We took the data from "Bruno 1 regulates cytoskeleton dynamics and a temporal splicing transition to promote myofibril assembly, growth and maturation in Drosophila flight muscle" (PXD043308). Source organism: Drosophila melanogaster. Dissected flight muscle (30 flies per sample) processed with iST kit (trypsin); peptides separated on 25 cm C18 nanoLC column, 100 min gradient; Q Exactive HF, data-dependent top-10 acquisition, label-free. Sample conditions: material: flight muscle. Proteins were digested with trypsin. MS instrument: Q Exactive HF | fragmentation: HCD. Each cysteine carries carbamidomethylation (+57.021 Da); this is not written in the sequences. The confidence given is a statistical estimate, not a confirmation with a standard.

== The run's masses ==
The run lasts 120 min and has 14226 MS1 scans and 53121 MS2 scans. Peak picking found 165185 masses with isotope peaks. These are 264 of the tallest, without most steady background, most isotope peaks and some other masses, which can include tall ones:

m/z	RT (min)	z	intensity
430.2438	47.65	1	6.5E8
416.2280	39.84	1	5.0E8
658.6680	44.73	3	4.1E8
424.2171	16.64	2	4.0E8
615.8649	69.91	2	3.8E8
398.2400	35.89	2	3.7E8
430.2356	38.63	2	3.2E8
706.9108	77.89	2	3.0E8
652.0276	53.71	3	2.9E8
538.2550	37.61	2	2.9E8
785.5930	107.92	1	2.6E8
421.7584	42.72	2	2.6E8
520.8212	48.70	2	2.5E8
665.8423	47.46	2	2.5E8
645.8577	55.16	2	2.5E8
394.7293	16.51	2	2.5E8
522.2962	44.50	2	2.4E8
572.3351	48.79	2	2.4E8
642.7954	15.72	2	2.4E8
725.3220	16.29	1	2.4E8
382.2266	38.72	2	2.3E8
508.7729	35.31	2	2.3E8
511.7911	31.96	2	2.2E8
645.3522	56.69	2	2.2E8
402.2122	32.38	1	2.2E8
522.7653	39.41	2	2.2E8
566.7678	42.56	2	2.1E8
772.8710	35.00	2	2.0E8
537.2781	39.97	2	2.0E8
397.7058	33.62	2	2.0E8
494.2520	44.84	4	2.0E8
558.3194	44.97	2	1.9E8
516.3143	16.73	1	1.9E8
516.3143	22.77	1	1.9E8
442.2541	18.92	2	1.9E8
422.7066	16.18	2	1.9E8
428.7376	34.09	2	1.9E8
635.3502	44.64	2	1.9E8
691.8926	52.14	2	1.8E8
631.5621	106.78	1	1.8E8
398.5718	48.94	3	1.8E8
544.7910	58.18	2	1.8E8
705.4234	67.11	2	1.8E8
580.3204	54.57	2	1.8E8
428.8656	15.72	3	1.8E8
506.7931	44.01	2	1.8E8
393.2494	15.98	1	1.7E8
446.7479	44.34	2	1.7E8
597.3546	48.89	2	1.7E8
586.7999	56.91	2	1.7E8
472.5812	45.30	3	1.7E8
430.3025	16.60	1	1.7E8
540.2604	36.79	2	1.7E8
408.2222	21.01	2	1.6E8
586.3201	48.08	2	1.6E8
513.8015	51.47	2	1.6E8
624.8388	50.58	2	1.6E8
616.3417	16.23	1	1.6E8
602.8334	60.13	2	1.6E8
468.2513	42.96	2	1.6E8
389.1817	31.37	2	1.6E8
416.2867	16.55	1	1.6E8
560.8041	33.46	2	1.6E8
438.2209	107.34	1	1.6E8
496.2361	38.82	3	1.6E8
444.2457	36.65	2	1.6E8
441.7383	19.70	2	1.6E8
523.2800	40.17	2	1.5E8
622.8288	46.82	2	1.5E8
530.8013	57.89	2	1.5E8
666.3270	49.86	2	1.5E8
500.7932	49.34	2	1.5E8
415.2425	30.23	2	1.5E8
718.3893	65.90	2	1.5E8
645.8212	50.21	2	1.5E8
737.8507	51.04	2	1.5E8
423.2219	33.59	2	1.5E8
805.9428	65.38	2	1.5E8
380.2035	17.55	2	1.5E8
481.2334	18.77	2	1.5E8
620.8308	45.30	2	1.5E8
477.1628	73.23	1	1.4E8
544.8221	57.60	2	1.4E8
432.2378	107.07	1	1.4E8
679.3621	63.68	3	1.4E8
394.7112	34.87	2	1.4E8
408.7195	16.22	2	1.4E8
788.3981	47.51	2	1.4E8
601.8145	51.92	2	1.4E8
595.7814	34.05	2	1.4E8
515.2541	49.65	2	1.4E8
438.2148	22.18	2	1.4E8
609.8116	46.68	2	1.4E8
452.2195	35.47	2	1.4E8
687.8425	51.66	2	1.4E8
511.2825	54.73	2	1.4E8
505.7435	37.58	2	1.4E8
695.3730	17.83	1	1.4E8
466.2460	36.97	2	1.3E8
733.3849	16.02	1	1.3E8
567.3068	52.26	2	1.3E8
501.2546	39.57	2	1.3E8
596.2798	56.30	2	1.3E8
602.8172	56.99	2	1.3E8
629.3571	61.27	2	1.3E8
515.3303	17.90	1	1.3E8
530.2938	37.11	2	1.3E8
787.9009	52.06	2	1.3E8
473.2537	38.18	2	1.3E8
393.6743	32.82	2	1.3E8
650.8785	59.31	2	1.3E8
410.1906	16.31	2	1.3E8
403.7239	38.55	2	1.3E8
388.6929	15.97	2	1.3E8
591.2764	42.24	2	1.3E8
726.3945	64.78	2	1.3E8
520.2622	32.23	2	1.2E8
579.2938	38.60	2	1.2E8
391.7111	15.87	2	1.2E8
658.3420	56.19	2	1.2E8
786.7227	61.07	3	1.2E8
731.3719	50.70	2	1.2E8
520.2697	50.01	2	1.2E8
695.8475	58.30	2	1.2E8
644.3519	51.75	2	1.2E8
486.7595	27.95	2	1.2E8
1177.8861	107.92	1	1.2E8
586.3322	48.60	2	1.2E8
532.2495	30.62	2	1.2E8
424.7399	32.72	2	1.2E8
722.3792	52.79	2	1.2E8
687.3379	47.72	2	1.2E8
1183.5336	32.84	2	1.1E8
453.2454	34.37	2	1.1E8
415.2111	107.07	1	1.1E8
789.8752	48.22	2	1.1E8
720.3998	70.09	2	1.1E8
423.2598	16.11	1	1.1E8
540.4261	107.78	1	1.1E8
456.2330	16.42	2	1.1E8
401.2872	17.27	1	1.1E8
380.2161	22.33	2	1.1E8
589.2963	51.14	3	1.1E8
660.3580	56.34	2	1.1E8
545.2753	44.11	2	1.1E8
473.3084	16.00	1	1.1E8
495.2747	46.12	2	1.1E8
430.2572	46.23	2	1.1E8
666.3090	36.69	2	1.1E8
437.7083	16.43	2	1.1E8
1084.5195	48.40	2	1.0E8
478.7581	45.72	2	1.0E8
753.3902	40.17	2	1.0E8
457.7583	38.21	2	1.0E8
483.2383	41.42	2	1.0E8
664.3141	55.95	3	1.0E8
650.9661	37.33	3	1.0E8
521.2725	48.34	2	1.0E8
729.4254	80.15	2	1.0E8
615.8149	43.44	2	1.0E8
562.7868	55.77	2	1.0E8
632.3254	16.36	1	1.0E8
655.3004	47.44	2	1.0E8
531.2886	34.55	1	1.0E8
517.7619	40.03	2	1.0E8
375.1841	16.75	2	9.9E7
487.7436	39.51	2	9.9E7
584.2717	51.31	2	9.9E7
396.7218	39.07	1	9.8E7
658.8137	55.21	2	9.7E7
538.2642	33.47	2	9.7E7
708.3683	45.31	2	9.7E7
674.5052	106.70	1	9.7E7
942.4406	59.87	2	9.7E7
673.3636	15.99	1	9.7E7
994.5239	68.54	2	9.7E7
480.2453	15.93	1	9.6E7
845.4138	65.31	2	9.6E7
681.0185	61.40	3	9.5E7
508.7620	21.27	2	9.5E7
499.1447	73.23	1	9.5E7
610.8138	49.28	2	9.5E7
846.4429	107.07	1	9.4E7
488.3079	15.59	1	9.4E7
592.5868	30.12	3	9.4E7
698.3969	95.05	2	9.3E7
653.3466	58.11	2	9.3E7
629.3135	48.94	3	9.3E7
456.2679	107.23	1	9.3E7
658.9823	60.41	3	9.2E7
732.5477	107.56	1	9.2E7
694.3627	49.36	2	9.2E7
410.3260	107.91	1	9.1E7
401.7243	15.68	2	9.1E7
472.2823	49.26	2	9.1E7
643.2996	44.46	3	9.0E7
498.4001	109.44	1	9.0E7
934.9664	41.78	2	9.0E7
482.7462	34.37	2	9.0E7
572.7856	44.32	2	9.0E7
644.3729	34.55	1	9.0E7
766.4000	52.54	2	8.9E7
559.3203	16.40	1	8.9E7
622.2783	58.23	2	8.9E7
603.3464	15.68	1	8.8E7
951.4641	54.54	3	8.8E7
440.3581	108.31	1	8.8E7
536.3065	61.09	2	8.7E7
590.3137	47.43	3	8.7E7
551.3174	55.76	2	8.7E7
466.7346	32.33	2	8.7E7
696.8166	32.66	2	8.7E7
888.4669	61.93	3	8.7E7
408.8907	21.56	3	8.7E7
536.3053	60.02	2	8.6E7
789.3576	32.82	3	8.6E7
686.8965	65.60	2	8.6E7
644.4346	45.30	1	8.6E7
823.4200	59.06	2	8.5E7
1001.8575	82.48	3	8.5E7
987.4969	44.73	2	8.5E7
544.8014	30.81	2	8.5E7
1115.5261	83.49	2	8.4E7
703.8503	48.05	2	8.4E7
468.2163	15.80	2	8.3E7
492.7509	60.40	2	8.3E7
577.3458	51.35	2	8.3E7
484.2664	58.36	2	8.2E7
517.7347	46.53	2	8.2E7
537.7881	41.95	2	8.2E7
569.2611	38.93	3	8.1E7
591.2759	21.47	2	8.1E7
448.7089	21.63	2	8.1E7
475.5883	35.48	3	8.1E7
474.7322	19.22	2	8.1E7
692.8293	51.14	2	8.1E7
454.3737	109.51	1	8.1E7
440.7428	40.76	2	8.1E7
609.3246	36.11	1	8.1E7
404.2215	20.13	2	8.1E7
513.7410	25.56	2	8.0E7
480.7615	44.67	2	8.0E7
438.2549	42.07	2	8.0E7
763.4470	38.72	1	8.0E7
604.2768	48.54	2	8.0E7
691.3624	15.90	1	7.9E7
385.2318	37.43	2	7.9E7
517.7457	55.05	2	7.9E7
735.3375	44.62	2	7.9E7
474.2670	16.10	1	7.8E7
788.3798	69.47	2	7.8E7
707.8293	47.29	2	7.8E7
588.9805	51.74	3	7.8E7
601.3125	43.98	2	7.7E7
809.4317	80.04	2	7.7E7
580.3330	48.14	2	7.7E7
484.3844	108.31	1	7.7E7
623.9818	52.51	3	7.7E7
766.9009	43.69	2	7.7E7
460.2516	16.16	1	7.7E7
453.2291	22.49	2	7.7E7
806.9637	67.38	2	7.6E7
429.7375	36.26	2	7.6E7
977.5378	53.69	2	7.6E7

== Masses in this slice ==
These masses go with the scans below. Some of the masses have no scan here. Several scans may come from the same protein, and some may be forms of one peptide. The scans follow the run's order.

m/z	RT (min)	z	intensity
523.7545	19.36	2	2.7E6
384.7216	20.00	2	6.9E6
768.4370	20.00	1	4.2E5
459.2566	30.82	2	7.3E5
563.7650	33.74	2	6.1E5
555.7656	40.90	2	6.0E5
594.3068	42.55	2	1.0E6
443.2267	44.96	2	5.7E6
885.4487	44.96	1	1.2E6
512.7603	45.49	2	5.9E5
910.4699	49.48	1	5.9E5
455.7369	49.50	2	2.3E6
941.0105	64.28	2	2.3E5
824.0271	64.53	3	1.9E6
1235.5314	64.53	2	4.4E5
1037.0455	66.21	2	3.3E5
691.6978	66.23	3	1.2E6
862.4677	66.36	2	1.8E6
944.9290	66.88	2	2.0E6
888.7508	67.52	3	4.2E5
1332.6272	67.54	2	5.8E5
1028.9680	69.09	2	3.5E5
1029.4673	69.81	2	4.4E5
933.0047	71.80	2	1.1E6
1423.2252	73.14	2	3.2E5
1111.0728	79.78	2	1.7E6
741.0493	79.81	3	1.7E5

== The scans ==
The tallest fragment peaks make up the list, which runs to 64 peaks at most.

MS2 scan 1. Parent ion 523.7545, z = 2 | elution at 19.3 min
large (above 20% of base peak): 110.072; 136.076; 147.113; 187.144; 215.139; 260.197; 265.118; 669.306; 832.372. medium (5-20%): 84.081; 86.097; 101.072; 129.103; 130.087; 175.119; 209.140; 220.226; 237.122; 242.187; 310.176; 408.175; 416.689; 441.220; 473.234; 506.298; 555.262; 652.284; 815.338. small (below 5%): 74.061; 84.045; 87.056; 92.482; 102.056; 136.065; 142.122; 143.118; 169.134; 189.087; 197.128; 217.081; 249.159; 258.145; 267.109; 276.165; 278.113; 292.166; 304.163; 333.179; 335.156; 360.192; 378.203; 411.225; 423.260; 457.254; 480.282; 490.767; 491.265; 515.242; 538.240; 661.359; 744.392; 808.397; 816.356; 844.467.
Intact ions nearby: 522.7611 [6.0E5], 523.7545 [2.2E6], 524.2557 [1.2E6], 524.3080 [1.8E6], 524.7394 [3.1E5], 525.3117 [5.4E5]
Annotated peaks: y1 +R 175.119, y2 +E 304.163, y3 +H 441.220, y4 +N 555.262, y5 +N 669.306, y5²⁺ 335.156, y6 +Y 832.372, y6²⁺ 416.689, y7²⁺ +L 473.234, b2 +TL 215.139, b3 +Y 378.203, y4-NH3 538.240, y5-NH3 652.284, y6-NH3 815.338, y6-NH3²⁺ 408.175, b2-H2O 197.128, b3-H2O 360.192, a1 74.061, a2 187.144, p-NH3²⁺ 515.242, internal-HE 267.109, internal-YN 278.113, E-H2O immonium 84.045, L/I immonium 86.097, N immonium 87.056, E immonium 102.056, H immonium 110.072, Y immonium 136.076
What it could be: {"TLYNNHER": 0.99}

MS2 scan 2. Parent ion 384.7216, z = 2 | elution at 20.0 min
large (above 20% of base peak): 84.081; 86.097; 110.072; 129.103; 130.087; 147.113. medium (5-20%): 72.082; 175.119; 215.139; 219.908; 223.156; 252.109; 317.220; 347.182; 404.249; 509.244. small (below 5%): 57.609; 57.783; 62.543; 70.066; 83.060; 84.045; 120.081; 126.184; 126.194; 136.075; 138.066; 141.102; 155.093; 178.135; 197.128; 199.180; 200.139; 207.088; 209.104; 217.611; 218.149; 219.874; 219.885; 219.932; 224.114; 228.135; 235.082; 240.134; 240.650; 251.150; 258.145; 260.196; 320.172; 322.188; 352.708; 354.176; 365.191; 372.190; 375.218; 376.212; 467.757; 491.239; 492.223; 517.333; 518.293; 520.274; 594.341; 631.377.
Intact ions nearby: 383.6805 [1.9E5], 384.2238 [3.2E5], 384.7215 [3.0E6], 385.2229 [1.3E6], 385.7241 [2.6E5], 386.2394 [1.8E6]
Annotated peaks: y1 +K 147.113, y2 +L 260.196, y3 +G 317.220, y4 +S 404.249, y5 +L 517.333, y6 +N 631.377, b2 +HN 252.109, b3 +L 365.191, b5 +SG 509.244, y1-H2O 129.103, y1-NH3 130.087, b2-NH3 235.082, b3-H2O 347.182, b4-H2O²⁺ 217.611, b5-H2O 491.239, b5-NH3 492.223, a2 224.114, p-NH3²⁺ 376.212, internal-NL-CO 200.139, internal-NL 228.135, internal-LSG-H2O 240.134, internal-LSG 258.145, internal-NLSG 372.190, K-NH3 immonium 84.081, L/I immonium 86.097, H immonium 110.072
What it could be: {"HNLSGLK": 0.99}

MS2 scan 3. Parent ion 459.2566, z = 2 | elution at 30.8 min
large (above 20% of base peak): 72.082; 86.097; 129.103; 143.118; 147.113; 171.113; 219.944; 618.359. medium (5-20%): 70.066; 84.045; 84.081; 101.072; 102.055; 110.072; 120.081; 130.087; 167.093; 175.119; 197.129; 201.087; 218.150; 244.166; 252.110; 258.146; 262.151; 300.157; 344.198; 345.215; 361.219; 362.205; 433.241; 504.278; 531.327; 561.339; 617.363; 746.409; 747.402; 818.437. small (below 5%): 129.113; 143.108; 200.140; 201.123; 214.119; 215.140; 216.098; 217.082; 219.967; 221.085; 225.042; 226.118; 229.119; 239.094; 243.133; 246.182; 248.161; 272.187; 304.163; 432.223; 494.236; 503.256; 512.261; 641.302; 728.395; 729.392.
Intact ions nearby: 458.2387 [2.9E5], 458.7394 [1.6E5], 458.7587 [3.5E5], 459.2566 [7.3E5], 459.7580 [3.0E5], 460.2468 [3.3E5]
Annotated peaks: y1 +R 175.119, y2 +S 262.151, y3 +V 361.219, y5 +AV 531.327, y6 +S 618.359, y7 +E 747.402, y8 +A 818.437, b2 +VA 171.113, b3 +E 300.157, y3-NH3 344.198, y7-H2O 729.392, a2 143.118, internal-AE 201.087, internal-ES 217.082, internal-SAV 258.146, V immonium 72.082, E-H2O immonium 84.045, E immonium 102.055, R immonium 129.113
What it could be: {"VAESAVVSR": 0.95}

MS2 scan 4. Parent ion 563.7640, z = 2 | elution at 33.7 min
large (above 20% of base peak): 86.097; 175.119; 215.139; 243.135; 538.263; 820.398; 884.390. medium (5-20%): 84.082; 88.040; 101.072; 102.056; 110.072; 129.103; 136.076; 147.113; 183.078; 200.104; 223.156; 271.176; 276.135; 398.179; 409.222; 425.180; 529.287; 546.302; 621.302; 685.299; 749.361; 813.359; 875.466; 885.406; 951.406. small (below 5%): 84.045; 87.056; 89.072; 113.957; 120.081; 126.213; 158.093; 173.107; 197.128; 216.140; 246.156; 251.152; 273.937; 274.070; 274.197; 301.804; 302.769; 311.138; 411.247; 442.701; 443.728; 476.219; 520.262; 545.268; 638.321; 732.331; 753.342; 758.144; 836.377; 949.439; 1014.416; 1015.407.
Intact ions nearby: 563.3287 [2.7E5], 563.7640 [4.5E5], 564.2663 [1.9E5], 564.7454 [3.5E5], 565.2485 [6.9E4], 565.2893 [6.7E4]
Annotated peaks: y1 +R 175.119, y2 +A 246.156, y3 +Y 409.222, y4 +E 538.263, y5 +M[Oxidation] 685.299, y6 +Q 813.359, y7 +A 884.390, y7²⁺ 442.701, b2 +LE 243.135, y1-NH3 158.093, y5-CH4SO 621.302, y6-CH4SO 749.361, y6-H2O²⁺ 398.179, y7-CH4SO 820.398, y8-CH4SO 949.439, a2 215.139, internal-AQ 200.104, E-H2O immonium 84.045, L/I immonium 86.097, Q immonium 101.072, E immonium 102.056, Y immonium 136.076
What it could be: {"LEAQM[Oxidation]EYAR": 0.99}

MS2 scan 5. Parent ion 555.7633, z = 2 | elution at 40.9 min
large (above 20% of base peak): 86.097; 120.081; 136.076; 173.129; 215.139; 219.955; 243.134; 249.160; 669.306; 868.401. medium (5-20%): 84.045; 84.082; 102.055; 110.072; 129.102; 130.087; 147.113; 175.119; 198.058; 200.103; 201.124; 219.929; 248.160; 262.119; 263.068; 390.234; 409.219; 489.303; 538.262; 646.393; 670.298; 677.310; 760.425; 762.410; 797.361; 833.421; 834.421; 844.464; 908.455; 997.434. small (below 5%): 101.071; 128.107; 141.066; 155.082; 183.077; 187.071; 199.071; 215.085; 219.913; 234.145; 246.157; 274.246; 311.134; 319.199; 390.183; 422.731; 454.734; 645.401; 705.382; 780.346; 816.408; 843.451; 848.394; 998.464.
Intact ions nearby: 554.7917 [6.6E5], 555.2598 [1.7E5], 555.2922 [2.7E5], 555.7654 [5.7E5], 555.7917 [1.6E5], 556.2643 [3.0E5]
Against scan 4, the neutral mass is about 16.00 Da lighter. The peaks in common include scan 4's b2, y1, y2, y3 and y4. Moved by the same mass: that scan's y5 to 669.306, y6 to 797.361, y7 to 868.401.
Annotated peaks: y1 +R 175.119, y2 +A 246.157, y3 +Y 409.219, y4 +E 538.262, y5 +M 669.306, y6 +Q 797.361, y7 +A 868.401, y8 +E 997.434, b2 +LE 243.134, y6-H2O²⁺ 390.183, a2 215.139, E-H2O immonium 84.045, L/I immonium 86.097, Q immonium 101.071, E immonium 102.055, Y immonium 136.076
What it could be: {"LEAQMEYAR": 0.90}
Probably co-isolated: SIM[Oxidation]DGVVAATK [z=2] - y1 147.113, b2 201.124, y2 248.160, y3 319.199, y4 390.234, y5 489.303, y8 760.425

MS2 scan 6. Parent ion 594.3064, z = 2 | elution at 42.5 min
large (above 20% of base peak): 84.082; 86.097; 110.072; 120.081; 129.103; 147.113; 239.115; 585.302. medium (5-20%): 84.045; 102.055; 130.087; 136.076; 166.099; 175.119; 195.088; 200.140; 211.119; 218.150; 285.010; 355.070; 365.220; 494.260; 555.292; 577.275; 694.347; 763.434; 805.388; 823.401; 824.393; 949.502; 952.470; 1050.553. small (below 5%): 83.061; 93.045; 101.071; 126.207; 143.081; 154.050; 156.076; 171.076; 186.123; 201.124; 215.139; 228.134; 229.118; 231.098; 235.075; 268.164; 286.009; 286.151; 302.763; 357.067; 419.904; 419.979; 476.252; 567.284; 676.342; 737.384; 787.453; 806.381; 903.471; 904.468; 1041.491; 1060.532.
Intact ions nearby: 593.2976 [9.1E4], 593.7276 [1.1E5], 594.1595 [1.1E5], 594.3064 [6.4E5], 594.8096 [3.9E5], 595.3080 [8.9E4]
Annotated peaks: y1 +K 147.113, y2 +A 218.150, y3 +F 365.220, y4 +E 494.260, y7 +GIV 763.434, y9 +GE 949.502, y10 +T 1050.553, b2 +HT 239.115, b7 694.347, b8 +E 823.401, b10 +FA 1041.491, y1-H2O 129.103, y1-NH3 130.087, y2-H2O 200.140, y2-NH3 201.124, y4-H2O 476.252, b6-H2O 577.275, b7-H2O 676.342, b8-H2O 805.388, b9-H2O 952.470, a2 211.119, p-H2O²⁺ 585.302, internal-VE 229.118, E-H2O immonium 84.045, K-NH3 immonium 84.082, L/I immonium 86.097, E immonium 102.055, H immonium 110.072, F immonium 120.081
What it could be: {"HTGEGIVEFAK": 0.99}

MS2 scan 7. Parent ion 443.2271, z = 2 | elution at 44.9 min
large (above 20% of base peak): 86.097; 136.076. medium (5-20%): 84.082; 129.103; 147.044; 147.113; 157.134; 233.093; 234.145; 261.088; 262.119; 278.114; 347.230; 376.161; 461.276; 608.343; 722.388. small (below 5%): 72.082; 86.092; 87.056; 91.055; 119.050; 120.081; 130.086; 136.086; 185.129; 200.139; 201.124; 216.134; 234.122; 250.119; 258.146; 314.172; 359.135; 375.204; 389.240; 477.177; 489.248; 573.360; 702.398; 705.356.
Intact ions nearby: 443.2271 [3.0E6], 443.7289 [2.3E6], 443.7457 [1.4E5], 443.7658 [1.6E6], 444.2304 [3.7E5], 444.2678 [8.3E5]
Annotated peaks: y1 +K 147.113, y2 +S 234.145, y3 +I 347.230, y4 +N 461.276, y5 +F 608.343, y6 +N 722.388, b2 +YN 278.114, y1-H2O 129.103, y1-NH3 130.086, y2-H2O 216.134, y6-NH3 705.356, b2-NH3 261.088, a2 250.119, internal-IS 201.124, internal-NF-CO 234.122, internal-NF 262.119, internal-FNI 375.204, internal-NFN 376.161, internal-NFNI 489.248, K-NH3 immonium 84.082, L/I immonium 86.097, N immonium 87.056, F immonium 120.081, Y immonium 136.076
What it could be: {"YNFNISK": 0.99}

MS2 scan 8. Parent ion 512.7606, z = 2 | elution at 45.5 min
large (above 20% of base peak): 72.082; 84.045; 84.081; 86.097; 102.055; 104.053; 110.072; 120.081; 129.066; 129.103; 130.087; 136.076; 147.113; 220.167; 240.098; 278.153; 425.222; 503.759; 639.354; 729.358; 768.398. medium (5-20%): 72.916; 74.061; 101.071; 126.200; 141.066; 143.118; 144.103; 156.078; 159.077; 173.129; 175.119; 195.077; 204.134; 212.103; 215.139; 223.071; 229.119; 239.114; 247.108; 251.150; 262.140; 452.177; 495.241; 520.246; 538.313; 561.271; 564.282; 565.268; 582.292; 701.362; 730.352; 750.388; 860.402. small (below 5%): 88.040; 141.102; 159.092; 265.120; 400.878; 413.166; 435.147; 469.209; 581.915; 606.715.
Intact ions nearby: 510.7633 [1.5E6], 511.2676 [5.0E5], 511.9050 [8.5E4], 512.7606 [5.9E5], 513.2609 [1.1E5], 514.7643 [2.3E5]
Annotated peaks: y1 +K 147.113, y2 +M 278.153, y3 +F 425.222, y5 +TL 639.354, y6 +E 768.398, y1-H2O 129.103, y1-NH3 130.087, y6-H2O 750.388, b2-H2O 239.114, b2-NH3 240.098, b4-H2O 469.209, b5-H2O 582.292, b6-H2O 729.358, b7-H2O 860.402, a1 101.071, p-H2O²⁺ 503.759, internal-TL 215.139, T immonium 74.061, E-H2O immonium 84.045, K-NH3 immonium 84.081, L/I immonium 86.097, E immonium 102.055, M immonium 104.053, F immonium 120.081
What it could be: {"QQETLFMK": 0.99}

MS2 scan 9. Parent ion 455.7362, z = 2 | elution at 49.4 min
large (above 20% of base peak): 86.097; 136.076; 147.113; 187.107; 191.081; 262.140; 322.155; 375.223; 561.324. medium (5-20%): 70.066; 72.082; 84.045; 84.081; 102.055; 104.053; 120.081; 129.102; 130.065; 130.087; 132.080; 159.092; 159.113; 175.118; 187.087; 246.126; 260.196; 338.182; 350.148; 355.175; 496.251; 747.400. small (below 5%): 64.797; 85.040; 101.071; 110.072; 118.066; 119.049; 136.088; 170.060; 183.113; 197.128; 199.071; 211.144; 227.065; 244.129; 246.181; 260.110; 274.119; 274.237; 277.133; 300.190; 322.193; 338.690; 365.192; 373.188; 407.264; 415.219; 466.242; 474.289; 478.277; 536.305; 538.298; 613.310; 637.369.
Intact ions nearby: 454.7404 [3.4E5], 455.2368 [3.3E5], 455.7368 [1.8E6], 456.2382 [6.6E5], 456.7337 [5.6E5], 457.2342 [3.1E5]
Annotated peaks: y1 +K 147.113, y2 +D 262.140, y3 +I 375.223, y4 +V 474.289, y5 +S 561.324, y6 +W 747.400, b2 +YW 350.148, y1-H2O 129.102, y1-NH3 130.087, y2-H2O 244.129, a2 322.155, internal-SV-CO 159.113, internal-SV 187.107, internal-WS 274.119, internal-SVI 300.190, internal-WSV-H2O 355.175, internal-WSV 373.188, internal-SVID 415.219, V immonium 72.082, K-NH3 immonium 84.081, L/I immonium 86.097, Y immonium 136.076, W immonium 159.092
What it could be: {"YWSVIDK": 0.99}

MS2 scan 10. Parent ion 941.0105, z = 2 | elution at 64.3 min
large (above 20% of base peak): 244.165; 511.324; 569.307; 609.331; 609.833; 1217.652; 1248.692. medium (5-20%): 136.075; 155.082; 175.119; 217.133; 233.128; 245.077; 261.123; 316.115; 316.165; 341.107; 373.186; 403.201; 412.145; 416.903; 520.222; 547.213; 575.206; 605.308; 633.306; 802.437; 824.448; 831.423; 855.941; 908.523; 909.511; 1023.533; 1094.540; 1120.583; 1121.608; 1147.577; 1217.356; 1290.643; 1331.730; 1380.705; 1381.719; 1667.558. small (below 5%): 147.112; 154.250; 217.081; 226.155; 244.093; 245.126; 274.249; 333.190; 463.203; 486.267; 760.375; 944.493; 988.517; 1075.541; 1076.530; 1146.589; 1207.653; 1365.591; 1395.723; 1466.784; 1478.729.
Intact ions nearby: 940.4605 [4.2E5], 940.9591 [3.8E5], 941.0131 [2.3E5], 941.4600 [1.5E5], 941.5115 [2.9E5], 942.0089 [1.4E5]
Annotated peaks: y1 +K 147.112, y2 +P 244.165, y5 +PGL 511.324, y8 +QNA 824.448, y12 1248.692, y13 +M[Oxidation] 1395.723, y14 +A 1466.784, y16²⁺ +PF 855.941, b5 486.267, b6 +M[Oxidation] 633.306, y2-H2O 226.155, y13-CH4SO 1331.730, b6-CH4SO 569.307, a6 605.308, internal-PFA 316.165, internal-GPFA 373.186, internal-PFAM[Oxidation] 463.203
What it could be: {"IGPFAM[Oxidation]PDVIQNAPGLPK": 0.90}

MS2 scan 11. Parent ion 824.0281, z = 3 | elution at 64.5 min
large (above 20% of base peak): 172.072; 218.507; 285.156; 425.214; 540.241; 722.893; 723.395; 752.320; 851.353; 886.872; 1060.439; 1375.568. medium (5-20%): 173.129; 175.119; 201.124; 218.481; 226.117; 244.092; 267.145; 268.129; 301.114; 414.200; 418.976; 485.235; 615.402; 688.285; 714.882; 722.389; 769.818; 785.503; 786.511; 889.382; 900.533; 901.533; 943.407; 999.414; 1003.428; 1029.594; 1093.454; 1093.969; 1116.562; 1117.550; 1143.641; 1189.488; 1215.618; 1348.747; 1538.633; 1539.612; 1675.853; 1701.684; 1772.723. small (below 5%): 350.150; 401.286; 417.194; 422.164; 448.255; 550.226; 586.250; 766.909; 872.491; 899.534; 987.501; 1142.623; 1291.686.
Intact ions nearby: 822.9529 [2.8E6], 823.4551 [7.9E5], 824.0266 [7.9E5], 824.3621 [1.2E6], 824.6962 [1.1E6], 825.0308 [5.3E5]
Annotated peaks: y1 +R 175.119, y3 +YS 425.214, y4 +D 540.241, y6 +PD 752.320, y7 +H 889.382, y8 +N 1003.428, y9 +G 1060.439, y10 +E 1189.488, y11 +W 1375.568, y11²⁺ 688.285, y12 +Y 1538.633, y12²⁺ 769.818, y13 +Y 1701.684, y13²⁺ 851.353, y14 +A 1772.723, y14²⁺ 886.872, y15²⁺ +I 943.407, y18²⁺ +GDQ 1093.454, b2 +NG 172.072, b3 +L 285.156, y10-H2O²⁺ 586.250, b3-H2O 267.145, b3-NH3 268.129, internal-DQ 244.092, internal-GDQ 301.114, internal-YW 350.150, internal-LGDQ 414.200
What it could be: {"NGLGDQIAYYWEGNHPDDYSR": 0.99}

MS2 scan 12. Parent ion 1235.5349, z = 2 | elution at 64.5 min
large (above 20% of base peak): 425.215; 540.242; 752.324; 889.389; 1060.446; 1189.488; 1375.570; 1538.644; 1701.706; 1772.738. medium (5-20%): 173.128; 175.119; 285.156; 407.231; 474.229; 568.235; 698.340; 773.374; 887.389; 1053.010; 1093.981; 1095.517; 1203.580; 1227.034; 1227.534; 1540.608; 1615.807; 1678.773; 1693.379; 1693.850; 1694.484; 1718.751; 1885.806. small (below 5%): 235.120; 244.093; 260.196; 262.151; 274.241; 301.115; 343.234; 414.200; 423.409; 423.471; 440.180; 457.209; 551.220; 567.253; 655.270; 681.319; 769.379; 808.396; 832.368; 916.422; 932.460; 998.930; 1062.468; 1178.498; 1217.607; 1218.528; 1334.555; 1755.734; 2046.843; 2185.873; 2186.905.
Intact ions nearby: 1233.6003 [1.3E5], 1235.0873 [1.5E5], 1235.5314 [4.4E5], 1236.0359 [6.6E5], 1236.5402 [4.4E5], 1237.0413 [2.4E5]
Same neutral mass as scan 11, at another charge and at about the same time. Shared peaks include that scan's y6, y7, y9, y10, y11, y12, y13 and y14.
Annotated peaks: y1 +R 175.119, y2 +S 262.151, y3 +Y 425.215, y4 +D 540.242, y5 +D 655.270, y6 +P 752.324, y7 +H 889.389, y9 +GN 1060.446, y10 +E 1189.488, y11 +W 1375.570, y12 +Y 1538.644, y13 +Y 1701.706, y14 +A 1772.738, y15 +I 1885.806, y20²⁺ 1178.498, b3 +NGL 285.156, b5 +GD 457.209, b7 +QI 698.340, b8 +A 769.379, b9 +Y 932.460, b10 +Y 1095.517, b15 1718.751, y14-NH3 1755.734, y16-NH3²⁺ 998.930, b5-NH3 440.180, b6-H2O 567.253, b6-NH3 568.235, b7-NH3 681.319, p-NH3²⁺ 1227.034, internal-HP 235.120, internal-DQ 244.093, internal-GDQ 301.115, internal-LGDQ 414.200, p-NH3²⁺ M+1 1227.534
What it could be: {"NGLGDQIAYYWEGNHPDDYSR": 0.99}

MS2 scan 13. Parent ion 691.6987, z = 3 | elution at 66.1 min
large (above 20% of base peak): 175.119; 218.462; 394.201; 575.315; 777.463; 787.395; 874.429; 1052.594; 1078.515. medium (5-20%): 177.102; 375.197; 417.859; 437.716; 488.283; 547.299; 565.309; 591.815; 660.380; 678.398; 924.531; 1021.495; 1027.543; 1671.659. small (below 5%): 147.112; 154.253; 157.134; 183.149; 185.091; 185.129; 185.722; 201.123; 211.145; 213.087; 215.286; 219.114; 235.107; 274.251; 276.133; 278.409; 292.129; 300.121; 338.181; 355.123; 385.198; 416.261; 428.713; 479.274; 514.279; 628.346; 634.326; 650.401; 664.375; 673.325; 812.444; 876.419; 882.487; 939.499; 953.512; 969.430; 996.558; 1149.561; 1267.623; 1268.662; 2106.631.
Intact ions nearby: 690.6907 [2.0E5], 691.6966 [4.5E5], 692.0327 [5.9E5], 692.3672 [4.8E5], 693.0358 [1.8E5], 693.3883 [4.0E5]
Annotated peaks: y1 +R 175.119, y3 +AE 375.197, y4 +L 488.283, y5 +S 575.315, y7 +PD 787.395, y7²⁺ 394.201, y8 +S 874.429, y8²⁺ 437.716, y9 +F 1021.495, y10 +G 1078.515, y11 +A 1149.561, b6 565.309, b7 +I 678.398, b8 +V 777.463, b9 +F 924.531, b11 +AG 1052.594, y7-H2O²⁺ 385.198, y8-H2O²⁺ 428.713, b6-H2O 547.299, b7-H2O 660.380, a7 650.401, internal-LA-CO 157.134, internal-SP 185.091, internal-LA 185.129, internal-SI 201.123, internal-PD 213.087, internal-FA 219.114, internal-FS 235.107, internal-FAG 276.133, internal-GFS 292.129, internal-SPD 300.121, internal-HSI 338.181
What it could be: {"IGAVHSIVFAGFSPDSLAER": 0.99}

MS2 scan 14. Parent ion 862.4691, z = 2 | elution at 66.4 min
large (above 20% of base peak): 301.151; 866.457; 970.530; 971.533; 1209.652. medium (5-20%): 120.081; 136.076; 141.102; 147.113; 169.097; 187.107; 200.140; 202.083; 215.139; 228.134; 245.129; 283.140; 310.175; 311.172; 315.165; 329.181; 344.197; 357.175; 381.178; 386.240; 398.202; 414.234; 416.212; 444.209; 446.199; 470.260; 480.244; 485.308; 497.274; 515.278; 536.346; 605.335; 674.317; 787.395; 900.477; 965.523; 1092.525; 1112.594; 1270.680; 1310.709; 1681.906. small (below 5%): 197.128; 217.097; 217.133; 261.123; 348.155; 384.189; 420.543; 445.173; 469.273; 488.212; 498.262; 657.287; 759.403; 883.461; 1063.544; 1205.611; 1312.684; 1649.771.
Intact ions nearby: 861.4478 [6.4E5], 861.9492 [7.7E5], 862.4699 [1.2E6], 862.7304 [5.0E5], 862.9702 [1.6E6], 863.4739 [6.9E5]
Annotated peaks: y1 +K 147.113, y2 +Y 310.175, y4 +LL 536.346, y7 +SNE 866.457, y8 +V 965.523, y9 +F 1112.594, y10 +P 1209.652, y10²⁺ 605.335, y11 +T 1310.709, b2 +VS 187.107, b3 +N 301.151, b4 +L 414.234, b5 +T 515.278, b7 +PF 759.403, b2-H2O 169.097, b3-H2O 283.140, b5-H2O 497.274, b5-NH3 498.262, a4 386.240, internal-LT-H2O 197.128, internal-NL-CO 200.140, internal-SN 202.083, internal-LT 215.139, internal-PF-CO 217.133, internal-NL 228.134, internal-PF 245.129, internal-NLT-H2O 311.172, internal-SNL 315.165, internal-NLT 329.181, internal-PFV 344.197, internal-NEL 357.175, internal-SNLT 416.212, internal-SNEL 444.209, internal-NELL 470.260, internal-PFVSNE 674.317, F immonium 120.081, Y immonium 136.076
What it could be: {"VSNLTPFVSNELLYK": 0.99}

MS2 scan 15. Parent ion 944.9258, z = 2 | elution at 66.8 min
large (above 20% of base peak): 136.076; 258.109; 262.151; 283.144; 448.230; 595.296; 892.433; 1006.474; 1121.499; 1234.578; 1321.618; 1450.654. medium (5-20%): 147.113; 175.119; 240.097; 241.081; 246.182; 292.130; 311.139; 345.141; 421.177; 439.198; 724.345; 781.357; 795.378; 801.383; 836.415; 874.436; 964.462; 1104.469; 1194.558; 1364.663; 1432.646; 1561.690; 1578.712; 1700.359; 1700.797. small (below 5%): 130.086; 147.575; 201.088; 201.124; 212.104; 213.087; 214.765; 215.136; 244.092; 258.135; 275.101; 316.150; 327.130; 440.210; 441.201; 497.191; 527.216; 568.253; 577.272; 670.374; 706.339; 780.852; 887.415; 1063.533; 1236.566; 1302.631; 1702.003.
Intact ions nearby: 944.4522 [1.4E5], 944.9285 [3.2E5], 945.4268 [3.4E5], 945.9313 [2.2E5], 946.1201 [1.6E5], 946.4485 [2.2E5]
Annotated peaks: y1 +R 175.119, y2 +S 262.151, y3 +W 448.230, y4 +F 595.296, y5 +E 724.345, y6 +A 795.378, y7 +P 892.433, y8 +N 1006.474, y9 +D 1121.499, y10 +L 1234.578, y11 +S 1321.618, y12 +E 1450.654, y13 +Q 1578.712, b2 +FY 311.139, b3 +Q 439.198, y5-H2O 706.339, y9-NH3 1104.469, y12-H2O 1432.646, y13-NH3 1561.690, y13-H2O²⁺ 780.852, y13-NH3²⁺ 781.357, a2 283.144, internal-AE 201.088, internal-SL 201.124, internal-NP 212.104, internal-QE-H2O 240.097, internal-QE 258.109, internal-YQ 292.130, internal-SLD 316.150, internal-DNP 327.130, internal-QES 345.141, internal-LDNP 440.210, Y immonium 136.076
What it could be: {"FYQESLDNPAEFWSR": 0.99}

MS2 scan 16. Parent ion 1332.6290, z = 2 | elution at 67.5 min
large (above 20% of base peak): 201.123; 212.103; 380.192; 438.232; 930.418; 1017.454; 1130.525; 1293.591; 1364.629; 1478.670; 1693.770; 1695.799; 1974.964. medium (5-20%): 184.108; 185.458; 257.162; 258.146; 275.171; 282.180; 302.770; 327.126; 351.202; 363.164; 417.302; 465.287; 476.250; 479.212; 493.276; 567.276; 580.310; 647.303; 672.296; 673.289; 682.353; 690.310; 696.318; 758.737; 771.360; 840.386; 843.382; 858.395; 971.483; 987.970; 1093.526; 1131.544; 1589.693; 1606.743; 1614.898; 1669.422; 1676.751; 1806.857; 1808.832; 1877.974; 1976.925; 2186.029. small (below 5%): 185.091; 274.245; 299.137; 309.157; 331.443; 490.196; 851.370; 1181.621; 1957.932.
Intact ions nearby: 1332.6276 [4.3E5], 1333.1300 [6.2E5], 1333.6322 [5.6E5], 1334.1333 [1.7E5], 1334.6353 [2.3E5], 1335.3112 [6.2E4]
Annotated peaks: y2 +QK 275.171, y3 +Y 438.232, y4 +E 567.276, y5 +E 696.318, y6 +F 843.382, y7 +S 930.418, y8 +S 1017.454, y9 +I 1130.525, y10 +Y 1293.591, y11 +A 1364.629, y12 +N 1478.670, y13 +Q 1606.743, y14 +S 1693.770, y15 +I 1806.857, y17 +PA 1974.964, y17²⁺ 987.970, y19 +PN 2186.029, y19²⁺ 1093.526, b2 +SI 201.123, b4 +YD 479.212, b6 +PN 690.310, b8 +PA 858.395, b9 +I 971.483, y2-H2O 257.162, y2-NH3 258.146, y13-NH3 1589.693, y14-NH3 1676.751, y17-NH3 1957.932, b6-H2O 672.296, b6-NH3 673.289, b8-H2O 840.386, internal-PN-CO 184.108, internal-PN 212.103, internal-PAI 282.180, internal-PNP 309.157, internal-PNPA 380.192, internal-PNPAI 493.276, internal-PNPAIS 580.310
What it could be: {"SIYDPNPAISQNAYISSFEEYQK": 0.99}

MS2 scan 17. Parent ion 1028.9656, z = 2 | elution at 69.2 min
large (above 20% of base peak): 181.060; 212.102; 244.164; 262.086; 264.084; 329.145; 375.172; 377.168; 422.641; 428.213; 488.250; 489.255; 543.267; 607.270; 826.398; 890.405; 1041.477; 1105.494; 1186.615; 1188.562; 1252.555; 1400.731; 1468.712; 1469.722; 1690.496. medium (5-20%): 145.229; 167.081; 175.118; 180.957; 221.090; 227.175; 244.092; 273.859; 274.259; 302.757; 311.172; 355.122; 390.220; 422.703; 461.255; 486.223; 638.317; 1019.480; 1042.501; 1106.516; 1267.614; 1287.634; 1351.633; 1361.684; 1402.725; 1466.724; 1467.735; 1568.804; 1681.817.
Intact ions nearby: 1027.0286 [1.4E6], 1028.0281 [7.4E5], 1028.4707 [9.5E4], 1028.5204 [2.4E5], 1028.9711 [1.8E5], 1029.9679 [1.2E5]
Annotated peaks: y1 +R 175.118, y5 607.270, y7 +PW 890.405, y9 +SQ 1105.494, y10 +F 1252.555, y11 +V 1351.633, b3 +GEG 244.092, y7-CH4SO 826.398, y10-CH4SO 1188.562, y11-CH4SO 1287.634, b4-H2O 355.122
What it could be: {"GEGEGYLVFSQPWPGM[Oxidation]MR": 0.45, "GEGEGYLVFSQPWPGMM[Oxidation]R": 0.45}
These differ only in where the modification sits.

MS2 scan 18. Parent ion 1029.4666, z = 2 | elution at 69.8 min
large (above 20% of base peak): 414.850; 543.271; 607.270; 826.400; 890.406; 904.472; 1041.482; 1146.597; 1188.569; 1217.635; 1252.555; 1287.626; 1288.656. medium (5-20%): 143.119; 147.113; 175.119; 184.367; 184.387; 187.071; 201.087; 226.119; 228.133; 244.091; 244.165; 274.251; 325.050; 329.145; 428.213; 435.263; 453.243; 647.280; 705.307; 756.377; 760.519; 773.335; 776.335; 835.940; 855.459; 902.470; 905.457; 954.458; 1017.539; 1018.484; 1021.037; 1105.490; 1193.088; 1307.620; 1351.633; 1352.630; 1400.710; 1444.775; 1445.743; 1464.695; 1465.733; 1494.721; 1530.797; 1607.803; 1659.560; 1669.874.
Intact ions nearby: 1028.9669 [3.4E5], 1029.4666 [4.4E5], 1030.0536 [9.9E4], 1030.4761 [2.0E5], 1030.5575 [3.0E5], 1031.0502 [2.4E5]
Annotated peaks: y1 +R 175.119, y5 607.270, y7 +PW 890.406, y9 +SQ 1105.490, y10 +F 1252.555, y11 +V 1351.633, y12 +L 1464.695, b2 +GE 187.071, b3 +G 244.091, y5-CH4SO 543.271, y6-NH3 776.335, y7-CH4SO 826.400, y8-CH4SO 954.458, y10-CH4SO 1188.569, y11-CH4SO 1287.626, y12-CH4SO 1400.710, y11 M+1 1352.630
What it could be: {"GEGEGYLVFSQPWPGM[Oxidation]MR at M+1": 0.50, "GEGEGYLVFSQPWPGMM[Oxidation]R at M+1": 0.45}
These differ only in where the modification sits.

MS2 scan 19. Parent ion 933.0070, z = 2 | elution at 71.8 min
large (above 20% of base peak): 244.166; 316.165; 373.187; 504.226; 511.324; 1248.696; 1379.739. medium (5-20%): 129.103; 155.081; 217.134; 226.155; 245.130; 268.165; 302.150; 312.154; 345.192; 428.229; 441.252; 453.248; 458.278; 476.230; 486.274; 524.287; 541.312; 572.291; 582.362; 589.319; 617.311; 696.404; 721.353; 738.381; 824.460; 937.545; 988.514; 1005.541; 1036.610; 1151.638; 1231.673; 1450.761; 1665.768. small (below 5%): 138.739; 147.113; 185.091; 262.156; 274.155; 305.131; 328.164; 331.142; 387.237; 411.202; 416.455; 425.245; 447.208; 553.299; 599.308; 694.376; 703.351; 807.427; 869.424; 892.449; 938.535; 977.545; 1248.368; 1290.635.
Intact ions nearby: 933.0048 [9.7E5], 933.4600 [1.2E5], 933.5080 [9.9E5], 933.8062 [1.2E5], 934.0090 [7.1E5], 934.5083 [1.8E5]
Compared with scan 10, the neutral mass is about 16.01 Da lighter. Shared peaks include scan 10's b5, y1, y2, y5, y8 and y12. Shifted by that mass: scan 10's b6 to 617.311, y13 to 1379.739, y14 to 1450.761.
Annotated peaks: y1 +K 147.113, y2 +P 244.166, y5 +PGL 511.324, y6 +A 582.362, y7 +N 696.404, y8 +Q 824.460, y9 +I 937.545, y10 +V 1036.610, y11 +D 1151.638, y12 +P 1248.696, y13 +M 1379.739, y14 +A 1450.761, b3 +IGP 268.165, b5 +FA 486.274, b6 +M 617.311, y1-H2O 129.103, y2-H2O 226.155, y8-NH3 807.427, y12-NH3 1231.673, b6-H2O 599.308, a5 458.278, a6 589.319, internal-GP 155.081, internal-PF-CO 217.134, internal-PF 245.130, internal-GPF 302.150, internal-PDV 312.154, internal-PFA 316.165, internal-GPFA 373.187, internal-PFAM 447.208, internal-PDVIQ 553.299
What it could be: {"IGPFAMPDVIQNAPGLPK": 0.99}

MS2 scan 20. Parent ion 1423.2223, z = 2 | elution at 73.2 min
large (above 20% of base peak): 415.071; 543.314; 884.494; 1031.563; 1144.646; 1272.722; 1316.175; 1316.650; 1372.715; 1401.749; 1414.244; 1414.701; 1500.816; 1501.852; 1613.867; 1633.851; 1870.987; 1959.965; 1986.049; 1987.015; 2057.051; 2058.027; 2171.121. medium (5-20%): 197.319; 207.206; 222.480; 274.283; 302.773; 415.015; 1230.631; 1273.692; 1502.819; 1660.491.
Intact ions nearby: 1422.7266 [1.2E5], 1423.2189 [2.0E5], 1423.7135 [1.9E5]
Annotated peaks: y5 543.314, y8 +ANR 884.494, y9 +F 1031.563, y10 +L 1144.646, y12 +EQ 1401.749, y13 +V 1500.816, y16 +EQI 1870.987, y18 +AD 2057.051, y24²⁺ 1316.175
What it could be: {"NVGDTSTLADEQIVEQLFANRPVEAK at M+1": 0.65, "NVGDTSTLADEQ[Deamidated]IVEQLFANRPVEAK": 0.20}
Deamidation and a 13C precursor both add about 1 Da.

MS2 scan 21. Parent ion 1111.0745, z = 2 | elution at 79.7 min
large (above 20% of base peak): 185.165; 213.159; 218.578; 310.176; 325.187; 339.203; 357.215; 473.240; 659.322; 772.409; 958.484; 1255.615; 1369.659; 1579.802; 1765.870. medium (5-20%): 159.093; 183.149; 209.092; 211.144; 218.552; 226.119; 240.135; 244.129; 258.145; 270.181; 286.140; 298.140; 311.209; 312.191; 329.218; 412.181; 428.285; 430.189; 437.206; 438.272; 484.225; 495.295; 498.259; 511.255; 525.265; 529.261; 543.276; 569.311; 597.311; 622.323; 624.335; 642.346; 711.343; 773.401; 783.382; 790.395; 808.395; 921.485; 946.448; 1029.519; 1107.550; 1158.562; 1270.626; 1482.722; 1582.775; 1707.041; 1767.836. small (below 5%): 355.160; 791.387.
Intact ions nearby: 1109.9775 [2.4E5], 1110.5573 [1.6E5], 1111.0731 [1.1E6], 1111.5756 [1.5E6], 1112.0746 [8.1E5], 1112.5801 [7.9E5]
Annotated peaks: y2 +YK 310.176, y3 +Y 473.240, y4 +W 659.322, y5 +L 772.409, y6 +W 958.484, y7 +A 1029.519, y8 +E 1158.562, y9 +P 1255.615, y10 +N 1369.659, y12 +PI 1579.802, y12²⁺ 790.395, y14 +GE 1765.870, b2 +VL 213.159, b3 +G 270.181, b4 +S 357.215, b7 +VGE 642.346, b4-H2O 339.203, b5-H2O 438.272, b6-H2O 495.295, b7-H2O 624.335, a2 185.165, a4 329.218, internal-PI-CO 183.149, internal-PI 211.144, internal-GSV-H2O 226.119, internal-LGS-H2O 240.135, internal-GSV 244.129, internal-LGS 258.145, internal-VGE 286.140, internal-PEA 298.140, internal-PIN 325.187, internal-NPEA 412.181, internal-PINPEA 622.323, internal-PEAWLW 783.382, W immonium 159.093
What it could be: {"VLGSVGEPINPEAWLWYYK": 0.99}

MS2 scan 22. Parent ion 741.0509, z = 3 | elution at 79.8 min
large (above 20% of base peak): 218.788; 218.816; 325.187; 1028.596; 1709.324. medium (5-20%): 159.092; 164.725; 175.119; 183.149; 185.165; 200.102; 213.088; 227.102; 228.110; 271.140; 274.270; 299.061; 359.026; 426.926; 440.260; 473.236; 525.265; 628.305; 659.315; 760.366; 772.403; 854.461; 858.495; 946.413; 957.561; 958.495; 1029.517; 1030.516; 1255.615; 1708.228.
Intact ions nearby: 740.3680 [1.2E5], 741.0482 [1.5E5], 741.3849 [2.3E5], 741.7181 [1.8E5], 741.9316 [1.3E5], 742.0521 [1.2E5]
The same neutral mass as scan 21, in a different charge state and at about the same time. The peaks in common include scan 21's y3, y4, y5, y6, y7 and y9.
Annotated peaks: y3 +YYK 473.236, y4 +W 659.315, y5 +L 772.403, y6 +W 958.495, y7 +A 1029.517, y9 +PE 1255.615, y9²⁺ 628.305, a2 185.165, W immonium 159.092, y7 M+1 1030.516
What it could be: {"VLGSVGEPINPEAWLWYYK": 0.90}

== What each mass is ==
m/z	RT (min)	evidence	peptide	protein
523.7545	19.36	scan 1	TLYNNHER	AcCoAS
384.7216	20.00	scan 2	HNLSGLK	AcCoAS
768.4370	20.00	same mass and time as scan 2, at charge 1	HNLSGLK	AcCoAS
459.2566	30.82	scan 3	VAESAVVSR	AcCoAS
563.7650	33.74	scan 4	LEAQM[Oxidation]EYAR	nonA
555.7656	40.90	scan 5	LEAQMEYAR	nonA
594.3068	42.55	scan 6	HTGEGIVEFAK	a variant or close relative of nonA
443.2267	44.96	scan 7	YNFNISK	AcCoAS
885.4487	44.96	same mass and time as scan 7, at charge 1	YNFNISK	AcCoAS
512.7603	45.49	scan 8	QQETLFMK	nonA
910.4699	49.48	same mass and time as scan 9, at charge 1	YWSVIDK	AcCoAS
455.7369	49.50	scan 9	YWSVIDK	AcCoAS
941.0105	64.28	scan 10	IGPFAM[Oxidation]PDVIQNAPGLPK	AcCoAS
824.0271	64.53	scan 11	NGLGDQIAYYWEGNHPDDYSR	AcCoAS
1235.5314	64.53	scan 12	NGLGDQIAYYWEGNHPDDYSR	AcCoAS
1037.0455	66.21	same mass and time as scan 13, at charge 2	IGAVHSIVFAGFSPDSLAER	AcCoAS
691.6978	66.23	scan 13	IGAVHSIVFAGFSPDSLAER	AcCoAS
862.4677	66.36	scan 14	VSNLTPFVSNELLYK	nonA
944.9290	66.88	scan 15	FYQESLDNPAEFWSR	AcCoAS
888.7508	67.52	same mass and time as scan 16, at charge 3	SIYDPNPAISQNAYISSFEEYQK	AcCoAS
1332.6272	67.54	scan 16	SIYDPNPAISQNAYISSFEEYQK	AcCoAS
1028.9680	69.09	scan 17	GEGEGYLVFSQPWPGM[Oxidation]MR (site uncertain)	AcCoAS
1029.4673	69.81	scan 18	GEGEGYLVFSQPWPGM[Oxidation]MR at M+1 (site uncertain)	AcCoAS
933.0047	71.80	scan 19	IGPFAMPDVIQNAPGLPK	AcCoAS
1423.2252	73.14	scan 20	NVGDTSTLADEQIVEQLFANRPVEAK at M+1 (uncertain)	AcCoAS
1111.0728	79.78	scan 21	VLGSVGEPINPEAWLWYYK	AcCoAS
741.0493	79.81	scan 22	VLGSVGEPINPEAWLWYYK	AcCoAS

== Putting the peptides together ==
- Scans 1, 2, 3, 7, 9, 10, 11, 12, 13, 15, 16, 17, 18, 19, 20, 21 and 22: 13 peptides of Acetyl-coenzyme A synthetase (AcCoAS, Q9VP61). These scans cover residues 6-43, 62-68, 94-114, 163-182, 363-369, 396-421, 479-504, 563-571, 608-625 and 645-670 of its 670 residues.
- Scans 4, 5, 6, 8 and 14: 4 peptides of Protein no-on-transient A (nonA, Q04047) or of its close relatives.